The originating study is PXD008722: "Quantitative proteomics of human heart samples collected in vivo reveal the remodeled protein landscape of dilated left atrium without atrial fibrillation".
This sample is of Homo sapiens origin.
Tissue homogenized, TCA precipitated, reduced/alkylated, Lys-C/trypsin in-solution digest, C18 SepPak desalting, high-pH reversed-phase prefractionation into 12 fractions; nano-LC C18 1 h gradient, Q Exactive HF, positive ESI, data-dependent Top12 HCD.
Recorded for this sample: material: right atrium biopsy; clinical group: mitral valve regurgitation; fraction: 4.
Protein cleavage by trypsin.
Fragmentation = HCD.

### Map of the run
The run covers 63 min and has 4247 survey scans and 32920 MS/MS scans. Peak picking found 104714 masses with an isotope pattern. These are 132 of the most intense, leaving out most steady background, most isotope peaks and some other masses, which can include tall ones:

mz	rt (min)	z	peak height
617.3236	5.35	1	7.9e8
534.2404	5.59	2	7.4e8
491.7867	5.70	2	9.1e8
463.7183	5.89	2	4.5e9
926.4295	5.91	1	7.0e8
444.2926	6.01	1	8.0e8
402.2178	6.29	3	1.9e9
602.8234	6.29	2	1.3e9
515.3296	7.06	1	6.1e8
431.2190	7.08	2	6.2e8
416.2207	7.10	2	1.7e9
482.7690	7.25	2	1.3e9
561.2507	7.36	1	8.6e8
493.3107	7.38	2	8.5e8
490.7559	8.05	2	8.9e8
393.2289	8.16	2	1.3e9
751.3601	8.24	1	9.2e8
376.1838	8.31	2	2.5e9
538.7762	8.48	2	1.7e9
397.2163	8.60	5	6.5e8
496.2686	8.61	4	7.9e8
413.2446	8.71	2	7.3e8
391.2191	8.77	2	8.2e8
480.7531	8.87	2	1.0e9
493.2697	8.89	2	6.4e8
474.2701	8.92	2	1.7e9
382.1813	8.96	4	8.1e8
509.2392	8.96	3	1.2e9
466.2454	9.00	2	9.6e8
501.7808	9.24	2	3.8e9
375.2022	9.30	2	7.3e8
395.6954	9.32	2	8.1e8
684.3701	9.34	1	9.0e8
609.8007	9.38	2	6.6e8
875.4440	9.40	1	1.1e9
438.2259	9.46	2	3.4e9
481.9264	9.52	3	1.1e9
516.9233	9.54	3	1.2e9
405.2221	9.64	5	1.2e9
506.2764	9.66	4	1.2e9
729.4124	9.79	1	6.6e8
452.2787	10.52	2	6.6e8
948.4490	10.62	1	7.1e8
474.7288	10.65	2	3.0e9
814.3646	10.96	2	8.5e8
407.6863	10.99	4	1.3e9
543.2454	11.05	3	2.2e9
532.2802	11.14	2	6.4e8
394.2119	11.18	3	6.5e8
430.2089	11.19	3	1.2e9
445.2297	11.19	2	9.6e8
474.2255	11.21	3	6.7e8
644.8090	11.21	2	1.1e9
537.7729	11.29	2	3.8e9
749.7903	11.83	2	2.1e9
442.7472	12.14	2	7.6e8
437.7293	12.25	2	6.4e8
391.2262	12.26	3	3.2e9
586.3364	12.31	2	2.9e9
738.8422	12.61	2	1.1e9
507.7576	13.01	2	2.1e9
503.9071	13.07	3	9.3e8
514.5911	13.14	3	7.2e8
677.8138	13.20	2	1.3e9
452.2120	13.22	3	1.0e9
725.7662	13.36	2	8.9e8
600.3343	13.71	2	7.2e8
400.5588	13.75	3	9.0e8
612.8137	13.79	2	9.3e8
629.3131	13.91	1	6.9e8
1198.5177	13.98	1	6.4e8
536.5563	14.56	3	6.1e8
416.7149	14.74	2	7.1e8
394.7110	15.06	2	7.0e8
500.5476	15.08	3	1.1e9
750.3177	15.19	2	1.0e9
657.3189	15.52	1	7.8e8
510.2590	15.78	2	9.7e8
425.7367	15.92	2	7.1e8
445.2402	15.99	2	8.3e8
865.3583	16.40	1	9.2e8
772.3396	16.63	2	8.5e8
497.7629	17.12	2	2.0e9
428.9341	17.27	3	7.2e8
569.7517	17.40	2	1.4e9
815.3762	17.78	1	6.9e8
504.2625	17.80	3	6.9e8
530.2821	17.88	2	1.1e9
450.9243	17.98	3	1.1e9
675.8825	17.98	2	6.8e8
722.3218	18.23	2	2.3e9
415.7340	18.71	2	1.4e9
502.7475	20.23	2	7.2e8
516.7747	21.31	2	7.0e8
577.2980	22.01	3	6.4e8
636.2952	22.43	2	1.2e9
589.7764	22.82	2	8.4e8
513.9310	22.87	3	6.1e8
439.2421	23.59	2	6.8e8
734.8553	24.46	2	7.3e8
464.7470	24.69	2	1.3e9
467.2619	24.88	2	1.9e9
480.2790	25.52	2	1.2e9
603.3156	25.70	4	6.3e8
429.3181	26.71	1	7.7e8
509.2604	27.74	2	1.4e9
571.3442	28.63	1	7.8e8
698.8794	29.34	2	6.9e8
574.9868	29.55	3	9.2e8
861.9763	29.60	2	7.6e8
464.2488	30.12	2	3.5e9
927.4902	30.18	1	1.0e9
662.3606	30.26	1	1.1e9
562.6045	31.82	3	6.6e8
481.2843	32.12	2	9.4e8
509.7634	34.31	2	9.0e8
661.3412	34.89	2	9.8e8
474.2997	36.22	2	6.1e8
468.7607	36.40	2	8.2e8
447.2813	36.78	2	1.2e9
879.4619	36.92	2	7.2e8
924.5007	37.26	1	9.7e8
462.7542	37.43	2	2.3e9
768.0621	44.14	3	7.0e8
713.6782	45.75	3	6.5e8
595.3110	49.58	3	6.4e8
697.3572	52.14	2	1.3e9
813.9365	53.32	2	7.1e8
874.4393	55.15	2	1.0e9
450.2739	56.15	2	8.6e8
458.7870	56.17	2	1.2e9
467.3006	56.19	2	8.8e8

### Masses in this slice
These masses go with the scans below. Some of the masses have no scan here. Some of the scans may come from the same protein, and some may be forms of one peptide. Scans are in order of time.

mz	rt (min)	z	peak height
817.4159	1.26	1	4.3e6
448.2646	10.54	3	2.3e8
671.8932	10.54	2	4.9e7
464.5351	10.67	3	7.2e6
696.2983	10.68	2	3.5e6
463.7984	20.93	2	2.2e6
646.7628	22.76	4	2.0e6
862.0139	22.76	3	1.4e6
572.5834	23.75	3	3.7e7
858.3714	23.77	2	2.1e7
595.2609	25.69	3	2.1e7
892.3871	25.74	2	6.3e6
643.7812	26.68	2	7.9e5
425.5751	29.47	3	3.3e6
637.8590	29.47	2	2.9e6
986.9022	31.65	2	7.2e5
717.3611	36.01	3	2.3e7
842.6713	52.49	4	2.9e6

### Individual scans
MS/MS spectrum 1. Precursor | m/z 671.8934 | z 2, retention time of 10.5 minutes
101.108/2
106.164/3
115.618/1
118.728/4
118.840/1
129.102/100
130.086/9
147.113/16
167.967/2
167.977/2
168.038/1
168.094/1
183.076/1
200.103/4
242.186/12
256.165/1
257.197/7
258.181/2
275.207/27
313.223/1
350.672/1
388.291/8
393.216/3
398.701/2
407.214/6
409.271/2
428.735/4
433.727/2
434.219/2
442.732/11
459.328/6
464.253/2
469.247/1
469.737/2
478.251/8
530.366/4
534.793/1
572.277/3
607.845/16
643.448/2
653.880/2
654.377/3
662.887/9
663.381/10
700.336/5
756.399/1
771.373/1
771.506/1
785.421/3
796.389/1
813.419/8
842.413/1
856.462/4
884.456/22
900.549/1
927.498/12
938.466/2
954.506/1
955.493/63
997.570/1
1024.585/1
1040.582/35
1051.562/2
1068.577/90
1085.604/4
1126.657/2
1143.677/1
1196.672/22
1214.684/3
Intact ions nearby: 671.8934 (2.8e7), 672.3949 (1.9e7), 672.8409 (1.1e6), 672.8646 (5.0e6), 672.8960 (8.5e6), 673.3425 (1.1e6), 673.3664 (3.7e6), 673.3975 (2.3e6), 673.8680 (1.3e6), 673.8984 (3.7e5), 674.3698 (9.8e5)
Peptide: AQSREQLAALKK - 0.99
Protein: ATPase inhibitor, mitochondrial (ATP5IF1, Q9UII2)
Annotation:
y1: 147.113
y2: 275.207
y3: 388.291
y4: 459.328
y5: 530.366
y6: 643.448
y7: 771.506
y8: 900.549
y10: 1143.677
b2: 200.103
b5: 572.277
b6: 700.336
b6^2+: 350.672
b7: 813.419
b7^2+: 407.214
b8: 884.456
b8^2+: 442.732
b9: 955.493
b9^2+: 478.251
b10: 1068.577
b10^2+: 534.793
b11: 1196.672
y1-H2O: 129.102
y1-NH3: 130.086
y2-H2O: 257.197
y2-NH3: 258.181
y10-NH3: 1126.657
b2-NH3: 183.076
b7-NH3: 796.389
b7-NH3^2+: 398.701
b8-H2O^2+: 433.727
b8-NH3^2+: 434.219
b9-NH3: 938.466
b9-H2O^2+: 469.247
b9-NH3^2+: 469.737
a7: 785.421
a8: 856.462
a9: 927.498
a10: 1040.582
prec-H2O^2+: 662.887
prec-NH3^2+: 663.381
int(LK): 242.186
int(LAA): 256.165
int(ALK): 313.223
immonium K: 101.108

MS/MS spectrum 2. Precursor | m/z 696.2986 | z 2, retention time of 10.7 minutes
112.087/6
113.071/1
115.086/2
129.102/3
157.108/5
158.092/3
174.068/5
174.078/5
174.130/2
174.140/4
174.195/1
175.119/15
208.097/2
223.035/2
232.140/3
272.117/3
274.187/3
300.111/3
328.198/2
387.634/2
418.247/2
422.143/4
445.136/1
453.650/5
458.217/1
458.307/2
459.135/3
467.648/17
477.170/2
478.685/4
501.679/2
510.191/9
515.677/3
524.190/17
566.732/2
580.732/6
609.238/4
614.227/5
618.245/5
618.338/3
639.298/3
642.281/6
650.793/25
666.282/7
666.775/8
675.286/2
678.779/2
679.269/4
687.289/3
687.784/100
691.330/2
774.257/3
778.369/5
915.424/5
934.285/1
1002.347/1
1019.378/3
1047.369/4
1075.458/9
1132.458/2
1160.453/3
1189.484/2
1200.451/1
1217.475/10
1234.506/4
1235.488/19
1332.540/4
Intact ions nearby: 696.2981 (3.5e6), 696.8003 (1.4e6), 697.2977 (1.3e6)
Peptide: RC(cam)C(cam)HC(cam)C(cam)LLGR - 0.99
Protein: Fibulin-1 (FBLN1, P23142)
Annotation:
y1: 175.119
y2: 232.140
y4: 458.307
y5: 618.338
y6: 778.369
y7: 915.424
y7^2+: 458.217
y8: 1075.458
y9: 1235.488
y9^2+: 618.245
b3: 477.170
b4: 614.227
b5: 774.257
b5^2+: 387.634
b6: 934.285
b6^2+: 467.648
b7: 1047.369
b7^2+: 524.190
b8: 1160.453
b8^2+: 580.732
b9: 1217.475
b9^2+: 609.238
y1-H2O: 157.108
y1-NH3: 158.092
y3-NH3: 328.198
b2-NH3: 300.111
b6-NH3^2+: 459.135
b7-NH3^2+: 515.677
b9-NH3: 1200.451
a7: 1019.378
a8: 1132.458
a9: 1189.484
prec-H2O^2+: 687.289
prec-NH3^2+: 687.784
immonium R-NH3: 112.087

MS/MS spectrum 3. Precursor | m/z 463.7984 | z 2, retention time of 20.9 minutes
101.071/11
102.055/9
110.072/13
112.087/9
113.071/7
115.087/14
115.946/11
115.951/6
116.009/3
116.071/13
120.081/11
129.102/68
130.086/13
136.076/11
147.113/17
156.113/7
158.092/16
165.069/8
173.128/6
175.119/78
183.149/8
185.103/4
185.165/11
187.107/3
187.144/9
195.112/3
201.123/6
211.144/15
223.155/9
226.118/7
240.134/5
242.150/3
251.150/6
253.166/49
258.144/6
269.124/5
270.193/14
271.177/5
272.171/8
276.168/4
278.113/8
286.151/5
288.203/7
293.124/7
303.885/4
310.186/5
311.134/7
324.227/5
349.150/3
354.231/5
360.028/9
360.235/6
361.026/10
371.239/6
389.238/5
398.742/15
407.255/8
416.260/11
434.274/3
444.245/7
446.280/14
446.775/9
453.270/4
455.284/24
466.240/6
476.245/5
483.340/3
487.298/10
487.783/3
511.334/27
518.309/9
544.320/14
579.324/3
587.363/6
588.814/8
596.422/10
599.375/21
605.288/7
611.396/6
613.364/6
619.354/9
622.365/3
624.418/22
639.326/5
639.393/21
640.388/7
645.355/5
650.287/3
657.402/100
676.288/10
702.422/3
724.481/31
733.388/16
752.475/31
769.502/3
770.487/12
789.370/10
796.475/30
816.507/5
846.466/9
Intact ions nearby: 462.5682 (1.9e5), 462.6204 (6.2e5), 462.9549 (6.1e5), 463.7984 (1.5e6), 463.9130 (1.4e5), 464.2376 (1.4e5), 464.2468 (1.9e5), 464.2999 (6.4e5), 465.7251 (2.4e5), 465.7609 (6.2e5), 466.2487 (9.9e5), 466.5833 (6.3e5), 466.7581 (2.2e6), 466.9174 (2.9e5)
Peptide: LRLQQLR - 0.80; or LRGLALQR - 0.10
Another sequence also explains some of the peaks.
Protein: NADH dehydrogenase [ubiquinone] 1 beta subcomplex subunit 6 (NDUFB6, O95139) (or a close relative), if the peptide is right
Annotation for the first candidate:
y1: 175.119
y2: 288.203
y3: 416.260
y4: 544.320
y5: 657.402
y6^2+: 407.255
b2: 270.193
b4: 511.334
b5: 639.393
b6: 752.475
y1-NH3: 158.092
y2-NH3: 271.177
y6-NH3: 796.475
y6-NH3^2+: 398.742
b2-NH3: 253.166
b5-NH3: 622.365
a4: 483.340
a5: 611.396
a6: 724.481
prec-NH3^2+: 455.284
immonium Q: 101.071
immonium R-NH3: 112.087

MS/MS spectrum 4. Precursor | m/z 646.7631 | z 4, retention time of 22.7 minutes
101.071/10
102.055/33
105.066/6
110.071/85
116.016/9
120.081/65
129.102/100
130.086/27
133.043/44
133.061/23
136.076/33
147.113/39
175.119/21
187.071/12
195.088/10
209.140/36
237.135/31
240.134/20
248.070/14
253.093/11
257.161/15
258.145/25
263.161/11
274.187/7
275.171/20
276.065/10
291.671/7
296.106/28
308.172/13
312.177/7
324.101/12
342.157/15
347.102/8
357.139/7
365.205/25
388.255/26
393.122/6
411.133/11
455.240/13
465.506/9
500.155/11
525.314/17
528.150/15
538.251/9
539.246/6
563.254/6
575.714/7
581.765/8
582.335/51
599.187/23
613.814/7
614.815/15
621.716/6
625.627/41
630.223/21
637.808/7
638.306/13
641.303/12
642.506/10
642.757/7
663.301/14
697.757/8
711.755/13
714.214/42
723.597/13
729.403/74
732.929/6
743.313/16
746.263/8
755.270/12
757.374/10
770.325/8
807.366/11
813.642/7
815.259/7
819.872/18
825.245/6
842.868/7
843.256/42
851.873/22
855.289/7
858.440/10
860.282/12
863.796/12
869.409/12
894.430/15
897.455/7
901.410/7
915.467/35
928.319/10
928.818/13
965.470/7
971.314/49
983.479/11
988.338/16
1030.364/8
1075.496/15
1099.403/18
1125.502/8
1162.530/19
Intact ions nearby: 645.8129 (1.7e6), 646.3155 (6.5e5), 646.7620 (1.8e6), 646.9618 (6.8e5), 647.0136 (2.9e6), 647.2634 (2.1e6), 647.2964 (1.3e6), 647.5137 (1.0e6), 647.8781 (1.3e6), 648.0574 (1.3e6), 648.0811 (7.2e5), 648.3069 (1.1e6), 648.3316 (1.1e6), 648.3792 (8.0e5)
Peptide: DC(cam)DHADEQKC(cam)YSC(cam)GEFGHIQK - 0.99
Protein: CCHC-type zinc finger nucleic acid binding protein (CNBP, P62633)
Annotation:
y1: 147.113
y2: 275.171
y3: 388.255
y4: 525.314
y4^2+: 263.161
y5: 582.335
y5^2+: 291.671
y6: 729.403
y6^2+: 365.205
y7: 858.440
y8: 915.467
y9: 1075.496
y9^2+: 538.251
y10: 1162.530
y10^2+: 581.765
y11^2+: 663.301
y12^2+: 743.313
y13^2+: 807.366
y19^3+: 770.325
b2: 276.065
b4: 528.150
b5: 599.187
b6: 714.214
b7: 843.256
b8: 971.314
b9: 1099.403
b10^2+: 630.223
b11^2+: 711.755
b12^2+: 755.270
b14^2+: 863.796
b15^2+: 928.319
b17^2+: 1030.364
b18^3+: 732.929
y1-H2O: 129.102
y1-NH3: 130.086
y2-H2O: 257.161
y2-NH3: 258.145
y8-H2O: 897.455
b7-H2O: 825.245
b10-NH3^2+: 621.716
b12-H2O^2+: 746.263
b14-NH3^2+: 855.289
a2: 248.070
a4: 500.155
a7: 815.259
prec-NH3^4+: 642.506
int(AD): 187.071
int(GH): 195.088
int(DH): 253.093
int(C(cam)Y-CO): 296.106
int(GHI): 308.172
int(C(cam)Y): 324.101
int(FGH): 342.157
int(C(cam)GE): 347.102
int(C(cam)YS-H2O): 393.122
int(C(cam)YS): 411.133
int(FGHI): 455.240
immonium Q: 101.071
immonium E: 102.055
immonium H: 110.071
immonium F: 120.081
immonium C(cam): 133.043
immonium Y: 136.076
prec-NH3^4+ isotope: 642.757
b15^2+ isotope: 928.818

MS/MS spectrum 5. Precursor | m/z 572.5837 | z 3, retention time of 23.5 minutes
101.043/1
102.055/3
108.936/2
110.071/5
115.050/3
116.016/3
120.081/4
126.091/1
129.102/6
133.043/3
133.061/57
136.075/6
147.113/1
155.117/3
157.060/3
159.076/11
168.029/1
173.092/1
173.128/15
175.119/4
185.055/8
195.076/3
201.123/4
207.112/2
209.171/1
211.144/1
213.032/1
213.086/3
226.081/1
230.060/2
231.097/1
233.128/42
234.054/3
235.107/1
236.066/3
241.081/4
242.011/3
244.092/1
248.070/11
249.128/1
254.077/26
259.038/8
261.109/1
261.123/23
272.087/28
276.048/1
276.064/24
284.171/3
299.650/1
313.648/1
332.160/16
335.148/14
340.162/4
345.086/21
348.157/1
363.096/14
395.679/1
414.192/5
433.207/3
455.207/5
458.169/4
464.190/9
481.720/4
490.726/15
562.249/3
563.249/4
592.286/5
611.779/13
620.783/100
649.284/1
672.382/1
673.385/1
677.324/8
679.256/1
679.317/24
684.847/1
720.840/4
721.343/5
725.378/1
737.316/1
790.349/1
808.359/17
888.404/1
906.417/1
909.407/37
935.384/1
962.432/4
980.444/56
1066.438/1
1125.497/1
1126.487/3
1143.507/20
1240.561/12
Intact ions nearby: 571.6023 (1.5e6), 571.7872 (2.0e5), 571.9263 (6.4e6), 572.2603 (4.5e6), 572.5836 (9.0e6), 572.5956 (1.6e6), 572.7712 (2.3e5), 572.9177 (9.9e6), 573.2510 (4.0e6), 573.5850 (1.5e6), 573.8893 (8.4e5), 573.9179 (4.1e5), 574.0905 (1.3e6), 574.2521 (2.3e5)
Peptide: DC(cam)SLPYATESKEC(cam)R - 0.99
Protein: Fibulin-1 (FBLN1, P23142)
Annotation:
y1: 175.119
y2: 335.148
y3: 464.190
y4: 592.286
y5: 679.317
y5^2+: 340.162
y6: 808.359
y7: 909.407
y7^2+: 455.207
y8: 980.444
y8^2+: 490.726
y9: 1143.507
y10: 1240.561
y10^2+: 620.783
y11^2+: 677.324
y12^2+: 720.840
b2: 276.064
b3: 363.096
y6-H2O: 790.349
y6-H2O^2+: 395.679
y8-H2O: 962.432
y8-H2O^2+: 481.720
y9-H2O: 1125.497
y9-NH3: 1126.487
y9-H2O^2+: 563.249
y10-H2O^2+: 611.779
b3-H2O: 345.086
b4-H2O: 458.169
a2: 248.070
int(AT): 173.092
int(SL-CO): 173.128
int(SL): 201.123
int(YA-CO): 207.112
int(LP): 211.144
int(TE-H2O): 213.086
int(TE): 231.097
int(PY-CO): 233.128
int(YA): 235.107
int(PY): 261.123
int(PYA): 332.160
int(PYAT): 433.207
int(PYATE): 562.249
int(PYATES): 649.284
immonium E: 102.055
immonium C(cam): 133.043
immonium Y: 136.075
y12^2+ isotope: 721.343

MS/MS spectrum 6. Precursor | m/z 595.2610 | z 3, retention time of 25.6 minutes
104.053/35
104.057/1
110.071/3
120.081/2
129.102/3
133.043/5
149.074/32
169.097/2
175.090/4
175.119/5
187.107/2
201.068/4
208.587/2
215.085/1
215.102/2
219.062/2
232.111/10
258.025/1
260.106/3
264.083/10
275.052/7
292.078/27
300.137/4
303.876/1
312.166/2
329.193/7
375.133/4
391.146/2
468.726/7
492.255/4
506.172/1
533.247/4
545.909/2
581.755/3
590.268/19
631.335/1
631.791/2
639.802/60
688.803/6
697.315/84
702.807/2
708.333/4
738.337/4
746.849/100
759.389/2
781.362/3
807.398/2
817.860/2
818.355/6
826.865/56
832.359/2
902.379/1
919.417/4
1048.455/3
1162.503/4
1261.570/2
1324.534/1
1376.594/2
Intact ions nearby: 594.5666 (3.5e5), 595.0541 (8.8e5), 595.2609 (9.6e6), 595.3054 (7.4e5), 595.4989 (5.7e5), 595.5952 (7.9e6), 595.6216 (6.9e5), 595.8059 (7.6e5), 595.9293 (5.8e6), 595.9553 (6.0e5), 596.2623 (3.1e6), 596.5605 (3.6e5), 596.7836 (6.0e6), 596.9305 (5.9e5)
Peptide: MC(cam)VDVNEC(cam)QRYPGR - 0.99
Protein: Fibulin-1 (FBLN1, P23142)
Annotation:
y1: 175.119
y3: 329.193
y4: 492.255
y7^2+: 468.726
y8^2+: 533.247
y9^2+: 590.268
y10^2+: 639.802
y11^2+: 697.315
y12^2+: 746.849
y13^2+: 826.865
b2: 292.078
b3: 391.146
b4: 506.172
y3-NH3: 312.166
y5-NH3: 631.335
y6-NH3: 759.389
y7-NH3: 919.417
y8-NH3: 1048.455
y9-NH3: 1162.503
y9-NH3^2+: 581.755
y10-NH3: 1261.570
y11-NH3: 1376.594
y11-NH3^2+: 688.803
y12-NH3^2+: 738.337
y13-H2O^2+: 817.860
y13-NH3^2+: 818.355
a2: 264.083
int(VD-CO): 187.107
int(VD): 215.102
int(C(cam)V-CO): 232.111
int(C(cam)V): 260.106
int(C(cam)VD): 375.133
immonium M: 104.053
immonium C(cam): 133.043

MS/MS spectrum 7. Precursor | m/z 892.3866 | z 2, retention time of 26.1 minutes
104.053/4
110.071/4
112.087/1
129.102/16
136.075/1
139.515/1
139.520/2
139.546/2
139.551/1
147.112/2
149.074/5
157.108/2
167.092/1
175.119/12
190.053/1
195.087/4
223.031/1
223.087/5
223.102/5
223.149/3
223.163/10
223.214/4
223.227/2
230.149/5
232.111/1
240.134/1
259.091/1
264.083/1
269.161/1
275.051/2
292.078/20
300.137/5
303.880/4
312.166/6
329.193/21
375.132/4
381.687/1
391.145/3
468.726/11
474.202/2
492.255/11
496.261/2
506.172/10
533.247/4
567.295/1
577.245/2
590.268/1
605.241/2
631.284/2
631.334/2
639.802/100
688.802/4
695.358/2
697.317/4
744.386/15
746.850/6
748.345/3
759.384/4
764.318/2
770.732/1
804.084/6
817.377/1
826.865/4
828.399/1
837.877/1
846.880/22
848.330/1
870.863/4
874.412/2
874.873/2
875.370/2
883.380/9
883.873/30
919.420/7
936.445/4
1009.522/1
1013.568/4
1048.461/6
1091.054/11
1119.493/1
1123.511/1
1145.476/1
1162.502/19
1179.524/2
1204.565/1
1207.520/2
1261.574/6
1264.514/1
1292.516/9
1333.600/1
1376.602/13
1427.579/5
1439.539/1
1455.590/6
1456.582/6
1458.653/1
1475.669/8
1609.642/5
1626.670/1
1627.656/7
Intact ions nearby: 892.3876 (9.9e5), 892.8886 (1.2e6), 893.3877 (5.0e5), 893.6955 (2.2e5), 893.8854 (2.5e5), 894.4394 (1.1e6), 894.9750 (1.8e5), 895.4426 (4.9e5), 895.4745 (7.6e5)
The same neutral mass as scan 6, at another charge and at about the same time. The peaks in common include that scan's y4, y7^2+, y8^2+, y9^2+, y10^2+, y11^2+, y12^2+ and y13^2+.
Peptide: MC(cam)VDVNEC(cam)QRYPGR - 0.99
Protein: Fibulin-1 (FBLN1, P23142)
Annotation:
y1: 175.119
y3: 329.193
y4: 492.255
y7: 936.445
y7^2+: 468.726
y8^2+: 533.247
y9: 1179.524
y9^2+: 590.268
y10^2+: 639.802
y11^2+: 697.317
y12^2+: 746.850
y13^2+: 826.865
b2: 292.078
b3: 391.145
b4: 506.172
b5: 605.241
b7: 848.330
b10: 1292.516
b11: 1455.590
b13: 1609.642
y1-H2O: 157.108
y3-NH3: 312.166
y5-NH3: 631.334
y6-NH3: 759.384
y7-NH3: 919.420
y8-NH3: 1048.461
y9-NH3: 1162.502
y10-NH3: 1261.574
y10-NH3^2+: 631.284
y11-NH3: 1376.602
y11-NH3^2+: 688.802
y12-NH3: 1475.669
a2: 264.083
a5: 577.245
a10: 1264.514
a11: 1427.579
prec-H2O^2+: 883.380
prec-NH3^2+: 883.873
int(C(cam)VD): 375.132
int(C(cam)VDV): 474.202
immonium M: 104.053
immonium R-NH3: 112.087
immonium Y: 136.075
b11 isotope: 1456.582

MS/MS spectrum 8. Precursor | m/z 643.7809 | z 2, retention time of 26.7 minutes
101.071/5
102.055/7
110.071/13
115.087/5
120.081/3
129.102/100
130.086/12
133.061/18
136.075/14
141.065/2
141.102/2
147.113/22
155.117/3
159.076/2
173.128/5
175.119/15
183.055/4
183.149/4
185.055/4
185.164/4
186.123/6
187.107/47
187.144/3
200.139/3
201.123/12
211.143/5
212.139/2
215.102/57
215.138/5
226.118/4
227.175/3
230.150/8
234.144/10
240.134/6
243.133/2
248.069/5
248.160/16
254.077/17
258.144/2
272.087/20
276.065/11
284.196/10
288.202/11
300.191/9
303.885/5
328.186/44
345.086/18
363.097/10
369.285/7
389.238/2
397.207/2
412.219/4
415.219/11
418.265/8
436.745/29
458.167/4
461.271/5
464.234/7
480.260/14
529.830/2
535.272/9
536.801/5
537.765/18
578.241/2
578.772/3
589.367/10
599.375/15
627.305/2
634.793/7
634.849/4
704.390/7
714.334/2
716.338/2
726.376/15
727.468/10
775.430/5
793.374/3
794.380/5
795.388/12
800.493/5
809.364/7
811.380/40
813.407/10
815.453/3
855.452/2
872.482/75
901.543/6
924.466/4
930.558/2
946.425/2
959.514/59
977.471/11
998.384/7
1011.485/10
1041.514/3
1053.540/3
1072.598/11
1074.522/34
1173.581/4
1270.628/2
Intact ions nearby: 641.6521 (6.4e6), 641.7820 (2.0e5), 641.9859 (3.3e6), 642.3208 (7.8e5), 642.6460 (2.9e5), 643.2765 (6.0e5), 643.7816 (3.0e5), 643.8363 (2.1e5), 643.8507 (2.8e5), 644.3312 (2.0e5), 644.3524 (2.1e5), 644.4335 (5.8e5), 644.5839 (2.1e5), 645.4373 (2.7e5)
Against scan 5, this peptide measures about 429.18 Da lighter. Recurring here: scan 5's b2 and b3. Shifted by that mass: that scan's y10 to 811.380 (y7 here).
Peptide: DC(cam)SLP(ox)YATESK - 0.65; or none of these - 0.35
Protein: Fibulin-1 (FBLN1, P23142), if the peptide is right
Annotation:
y1: 147.113
y2: 234.144
y4: 464.234
y5: 535.272
y7: 811.380
y8: 924.466
b2: 276.065
b3: 363.097
y1-H2O: 129.102
y1-NH3: 130.086
y7-H2O: 793.374
b3-H2O: 345.086
b4-H2O: 458.167
a2: 248.069
immonium E: 102.055
immonium Y: 136.075

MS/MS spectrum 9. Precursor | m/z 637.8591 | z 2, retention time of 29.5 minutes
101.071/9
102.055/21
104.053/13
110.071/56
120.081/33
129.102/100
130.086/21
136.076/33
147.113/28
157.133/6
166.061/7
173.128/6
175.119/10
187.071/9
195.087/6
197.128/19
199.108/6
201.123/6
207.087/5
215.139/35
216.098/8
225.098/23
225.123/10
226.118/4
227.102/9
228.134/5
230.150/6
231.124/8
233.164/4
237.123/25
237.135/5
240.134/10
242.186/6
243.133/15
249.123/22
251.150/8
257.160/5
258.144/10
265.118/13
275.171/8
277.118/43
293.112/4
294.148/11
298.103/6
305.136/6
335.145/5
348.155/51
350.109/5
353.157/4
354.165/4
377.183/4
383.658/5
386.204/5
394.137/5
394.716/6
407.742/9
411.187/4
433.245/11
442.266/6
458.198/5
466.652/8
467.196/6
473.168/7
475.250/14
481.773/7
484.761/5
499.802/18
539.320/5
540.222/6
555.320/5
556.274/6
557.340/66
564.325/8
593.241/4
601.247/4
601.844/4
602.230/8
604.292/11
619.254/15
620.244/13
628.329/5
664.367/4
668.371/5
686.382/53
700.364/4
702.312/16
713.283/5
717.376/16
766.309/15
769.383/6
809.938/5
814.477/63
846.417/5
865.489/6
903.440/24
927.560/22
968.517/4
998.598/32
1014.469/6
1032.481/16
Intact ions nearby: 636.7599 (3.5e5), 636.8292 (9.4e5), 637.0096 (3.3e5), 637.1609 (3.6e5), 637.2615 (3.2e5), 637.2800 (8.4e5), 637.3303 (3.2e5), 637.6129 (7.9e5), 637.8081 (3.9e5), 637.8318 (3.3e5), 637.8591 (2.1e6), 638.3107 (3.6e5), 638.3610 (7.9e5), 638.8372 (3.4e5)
Peptide: FEALKEPLATR - 0.99
Protein: Spectrin alpha chain, erythrocytic 1 (SPTA1, P02549)
Annotation:
y1: 175.119
y5: 557.340
y6: 686.382
y7: 814.477
y7^2+: 407.742
y8: 927.560
y9: 998.598
y9^2+: 499.802
y10^2+: 564.325
b2: 277.118
b3: 348.155
y6-H2O: 668.371
y10-H2O^2+: 555.320
b6-H2O: 700.364
a2: 249.123
int(EALK): 442.266
immonium E: 102.055
immonium F: 120.081

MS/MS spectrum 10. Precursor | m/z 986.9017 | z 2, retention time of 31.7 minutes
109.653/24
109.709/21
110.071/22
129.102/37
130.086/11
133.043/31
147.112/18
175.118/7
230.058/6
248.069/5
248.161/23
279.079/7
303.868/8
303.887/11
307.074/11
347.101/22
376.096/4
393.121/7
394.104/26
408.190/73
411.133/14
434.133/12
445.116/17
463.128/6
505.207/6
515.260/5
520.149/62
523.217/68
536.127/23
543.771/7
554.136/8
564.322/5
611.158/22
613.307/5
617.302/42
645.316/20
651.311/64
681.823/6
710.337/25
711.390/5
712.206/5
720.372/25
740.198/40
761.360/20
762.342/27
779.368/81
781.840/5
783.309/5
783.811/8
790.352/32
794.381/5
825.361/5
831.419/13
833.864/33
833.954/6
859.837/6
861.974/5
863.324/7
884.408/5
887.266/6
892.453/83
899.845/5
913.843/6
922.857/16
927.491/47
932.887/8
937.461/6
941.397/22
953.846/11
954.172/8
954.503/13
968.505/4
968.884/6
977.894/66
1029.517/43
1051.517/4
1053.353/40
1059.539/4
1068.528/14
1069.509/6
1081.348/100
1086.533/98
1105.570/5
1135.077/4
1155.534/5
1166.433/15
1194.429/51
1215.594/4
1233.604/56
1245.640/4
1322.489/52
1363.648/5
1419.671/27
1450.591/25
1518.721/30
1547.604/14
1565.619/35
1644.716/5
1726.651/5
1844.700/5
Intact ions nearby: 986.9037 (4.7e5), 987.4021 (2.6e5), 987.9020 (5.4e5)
Peptide: C(pyrocam)YSC(cam)GEFGHIQKDC(cam)TK - 0.75; or none of these - 0.25
Protein: CCHC-type zinc finger nucleic acid binding protein (CNBP, P62633), if the peptide is right
Annotation:
y1: 147.112
y2: 248.161
y3: 408.190
y4: 523.217
y5: 651.311
y6: 779.368
y7: 892.453
y8: 1029.517
y8^2+: 515.260
y9: 1086.533
y9^2+: 543.771
y10: 1233.604
y10^2+: 617.302
y11^2+: 681.823
y12: 1419.671
y12^2+: 710.337
y13^2+: 790.352
y14^2+: 833.864
b2: 307.074
b3: 394.104
b4: 554.136
b5: 611.158
b6: 740.198
b7: 887.266
b9: 1081.348
b10: 1194.429
b11: 1322.489
b12: 1450.591
b13: 1565.619
b13^2+: 783.309
b14^2+: 863.324
b15^2+: 913.843
y1-H2O: 129.102
y1-NH3: 130.086
y4-H2O: 505.207
y6-H2O: 761.360
y6-NH3: 762.342
y9-H2O: 1068.528
y9-NH3: 1069.509
y10-H2O: 1215.594
y13-NH3^2+: 781.840
y14-NH3^2+: 825.361
b3-H2O: 376.096
b4-H2O: 536.127
b13-H2O: 1547.604
a2: 279.079
a6: 712.206
a9: 1053.353
a10: 1166.433
prec-H2O^2+: 977.894
int(SC(cam)-H2O): 230.058
int(SC(cam)): 248.069
int(C(cam)GE): 347.101
int(YSC(cam)-H2O): 393.121
int(YSC(cam)): 411.133
int(SC(cam)GE): 434.133
immonium H: 110.071
immonium C(cam): 133.043
b13^2+ isotope: 783.811

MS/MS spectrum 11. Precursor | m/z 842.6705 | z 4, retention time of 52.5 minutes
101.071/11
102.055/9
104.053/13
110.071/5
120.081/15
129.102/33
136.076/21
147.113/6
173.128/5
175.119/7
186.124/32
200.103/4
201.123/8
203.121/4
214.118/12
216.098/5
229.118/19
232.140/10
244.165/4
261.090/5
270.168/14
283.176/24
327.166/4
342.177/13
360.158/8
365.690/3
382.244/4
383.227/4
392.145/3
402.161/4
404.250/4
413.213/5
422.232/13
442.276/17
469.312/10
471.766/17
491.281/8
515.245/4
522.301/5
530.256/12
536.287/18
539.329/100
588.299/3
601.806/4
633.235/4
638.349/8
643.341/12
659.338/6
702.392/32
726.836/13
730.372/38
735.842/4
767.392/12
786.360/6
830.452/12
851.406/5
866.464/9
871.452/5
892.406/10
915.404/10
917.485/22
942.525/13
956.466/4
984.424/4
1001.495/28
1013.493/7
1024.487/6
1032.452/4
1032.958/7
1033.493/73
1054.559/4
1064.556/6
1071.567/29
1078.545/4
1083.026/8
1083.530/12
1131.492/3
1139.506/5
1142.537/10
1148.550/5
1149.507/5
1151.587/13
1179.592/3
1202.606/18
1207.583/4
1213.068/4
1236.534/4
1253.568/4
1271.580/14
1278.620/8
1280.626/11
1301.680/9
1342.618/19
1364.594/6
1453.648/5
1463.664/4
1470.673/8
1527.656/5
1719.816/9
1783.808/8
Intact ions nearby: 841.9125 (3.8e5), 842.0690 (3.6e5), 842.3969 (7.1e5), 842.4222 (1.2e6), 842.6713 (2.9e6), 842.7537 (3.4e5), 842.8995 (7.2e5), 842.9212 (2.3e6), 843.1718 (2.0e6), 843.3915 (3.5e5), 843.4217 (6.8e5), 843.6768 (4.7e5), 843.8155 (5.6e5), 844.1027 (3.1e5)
Peptide: SLKSGDAAIVEMVPGKPM(ox)C(cam)VESFSQYPPLGR with an M+1 precursor - 0.95; or SLKSGDAAIVEMVPGKP(ox)MC(cam)VESFSQYPPLGR with an M+1 precursor - 0.05
Localization is not certain.
Protein: Elongation factor 1-alpha 2 (EEF1A2, Q05639)
Annotation for the first candidate:
y1: 175.119
y2: 232.140
y4: 442.276
y5: 539.329
y5^2+: 270.168
y6: 702.392
y7: 830.452
y8: 917.485
y9: 1064.556
y10: 1151.587
y11: 1280.626
y15: 1783.808
y15^2+: 892.406
y16^2+: 956.466
y18^2+: 1033.493
y19^2+: 1083.026
y20^2+: 1148.550
y21^2+: 1213.068
y28^3+: 1013.493
b2: 201.123
b6: 588.299
b7: 659.338
b8: 730.372
b8^2+: 365.690
b9^2+: 422.232
b10: 942.525
b10^2+: 471.766
b11: 1071.567
b11^2+: 536.287
b12: 1202.606
b12^2+: 601.806
b13: 1301.680
y5-NH3: 522.301
y15-CH4SO: 1719.816
y18-CH4SO^2+: 1001.495
y18-H2O^2+: 1024.487
a2: 173.128
int(GK): 186.124
int(SQ): 216.098
int(VE): 229.118
int(EM): 261.090
int(PGK): 283.176
int(VEM): 360.158
int(VPGK): 382.244
int(PM(ox)C(cam)VE): 633.235
immonium Q: 101.071
immonium E: 102.055
immonium M: 104.053
immonium F: 120.081
immonium Y: 136.076
y19^2+ isotope: 1083.530

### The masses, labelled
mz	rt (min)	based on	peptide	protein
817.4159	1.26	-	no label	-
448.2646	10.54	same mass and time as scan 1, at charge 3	AQSREQLAALKK	ATP5IF1
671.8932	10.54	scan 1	AQSREQLAALKK	ATP5IF1
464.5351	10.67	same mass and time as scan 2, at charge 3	RC(cam)C(cam)HC(cam)C(cam)LLGR	FBLN1
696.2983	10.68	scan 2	RC(cam)C(cam)HC(cam)C(cam)LLGR	FBLN1
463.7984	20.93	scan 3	LRLQQLR (uncertain)	NDUFB6 (or a close relative), if the peptide is right
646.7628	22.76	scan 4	DC(cam)DHADEQKC(cam)YSC(cam)GEFGHIQK	CNBP
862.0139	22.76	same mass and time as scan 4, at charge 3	DC(cam)DHADEQKC(cam)YSC(cam)GEFGHIQK	CNBP
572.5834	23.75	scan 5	DC(cam)SLPYATESKEC(cam)R	FBLN1
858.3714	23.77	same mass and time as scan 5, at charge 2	DC(cam)SLPYATESKEC(cam)R	FBLN1
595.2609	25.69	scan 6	MC(cam)VDVNEC(cam)QRYPGR	FBLN1
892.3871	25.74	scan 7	MC(cam)VDVNEC(cam)QRYPGR	FBLN1
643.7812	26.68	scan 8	DC(cam)SLP(ox)YATESK (uncertain)	FBLN1, if the peptide is right
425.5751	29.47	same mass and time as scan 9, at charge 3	FEALKEPLATR	SPTA1
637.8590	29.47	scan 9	FEALKEPLATR	SPTA1
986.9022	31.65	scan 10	C(pyrocam)YSC(cam)GEFGHIQKDC(cam)TK (uncertain)	CNBP, if the peptide is right
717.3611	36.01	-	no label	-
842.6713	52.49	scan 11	SLKSGDAAIVEMVPGKPM(ox)C(cam)VESFSQYPPLGR with an M+1 precursor (site uncertain)	EEF1A2

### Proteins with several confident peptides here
- Scans 2, 5, 6 and 7: 3 peptides of Fibulin-1 (FBLN1, P23142). These scans cover residues 49-62, 108-117 and 396-409 of its 703 residues. Scan 8 may belong here too.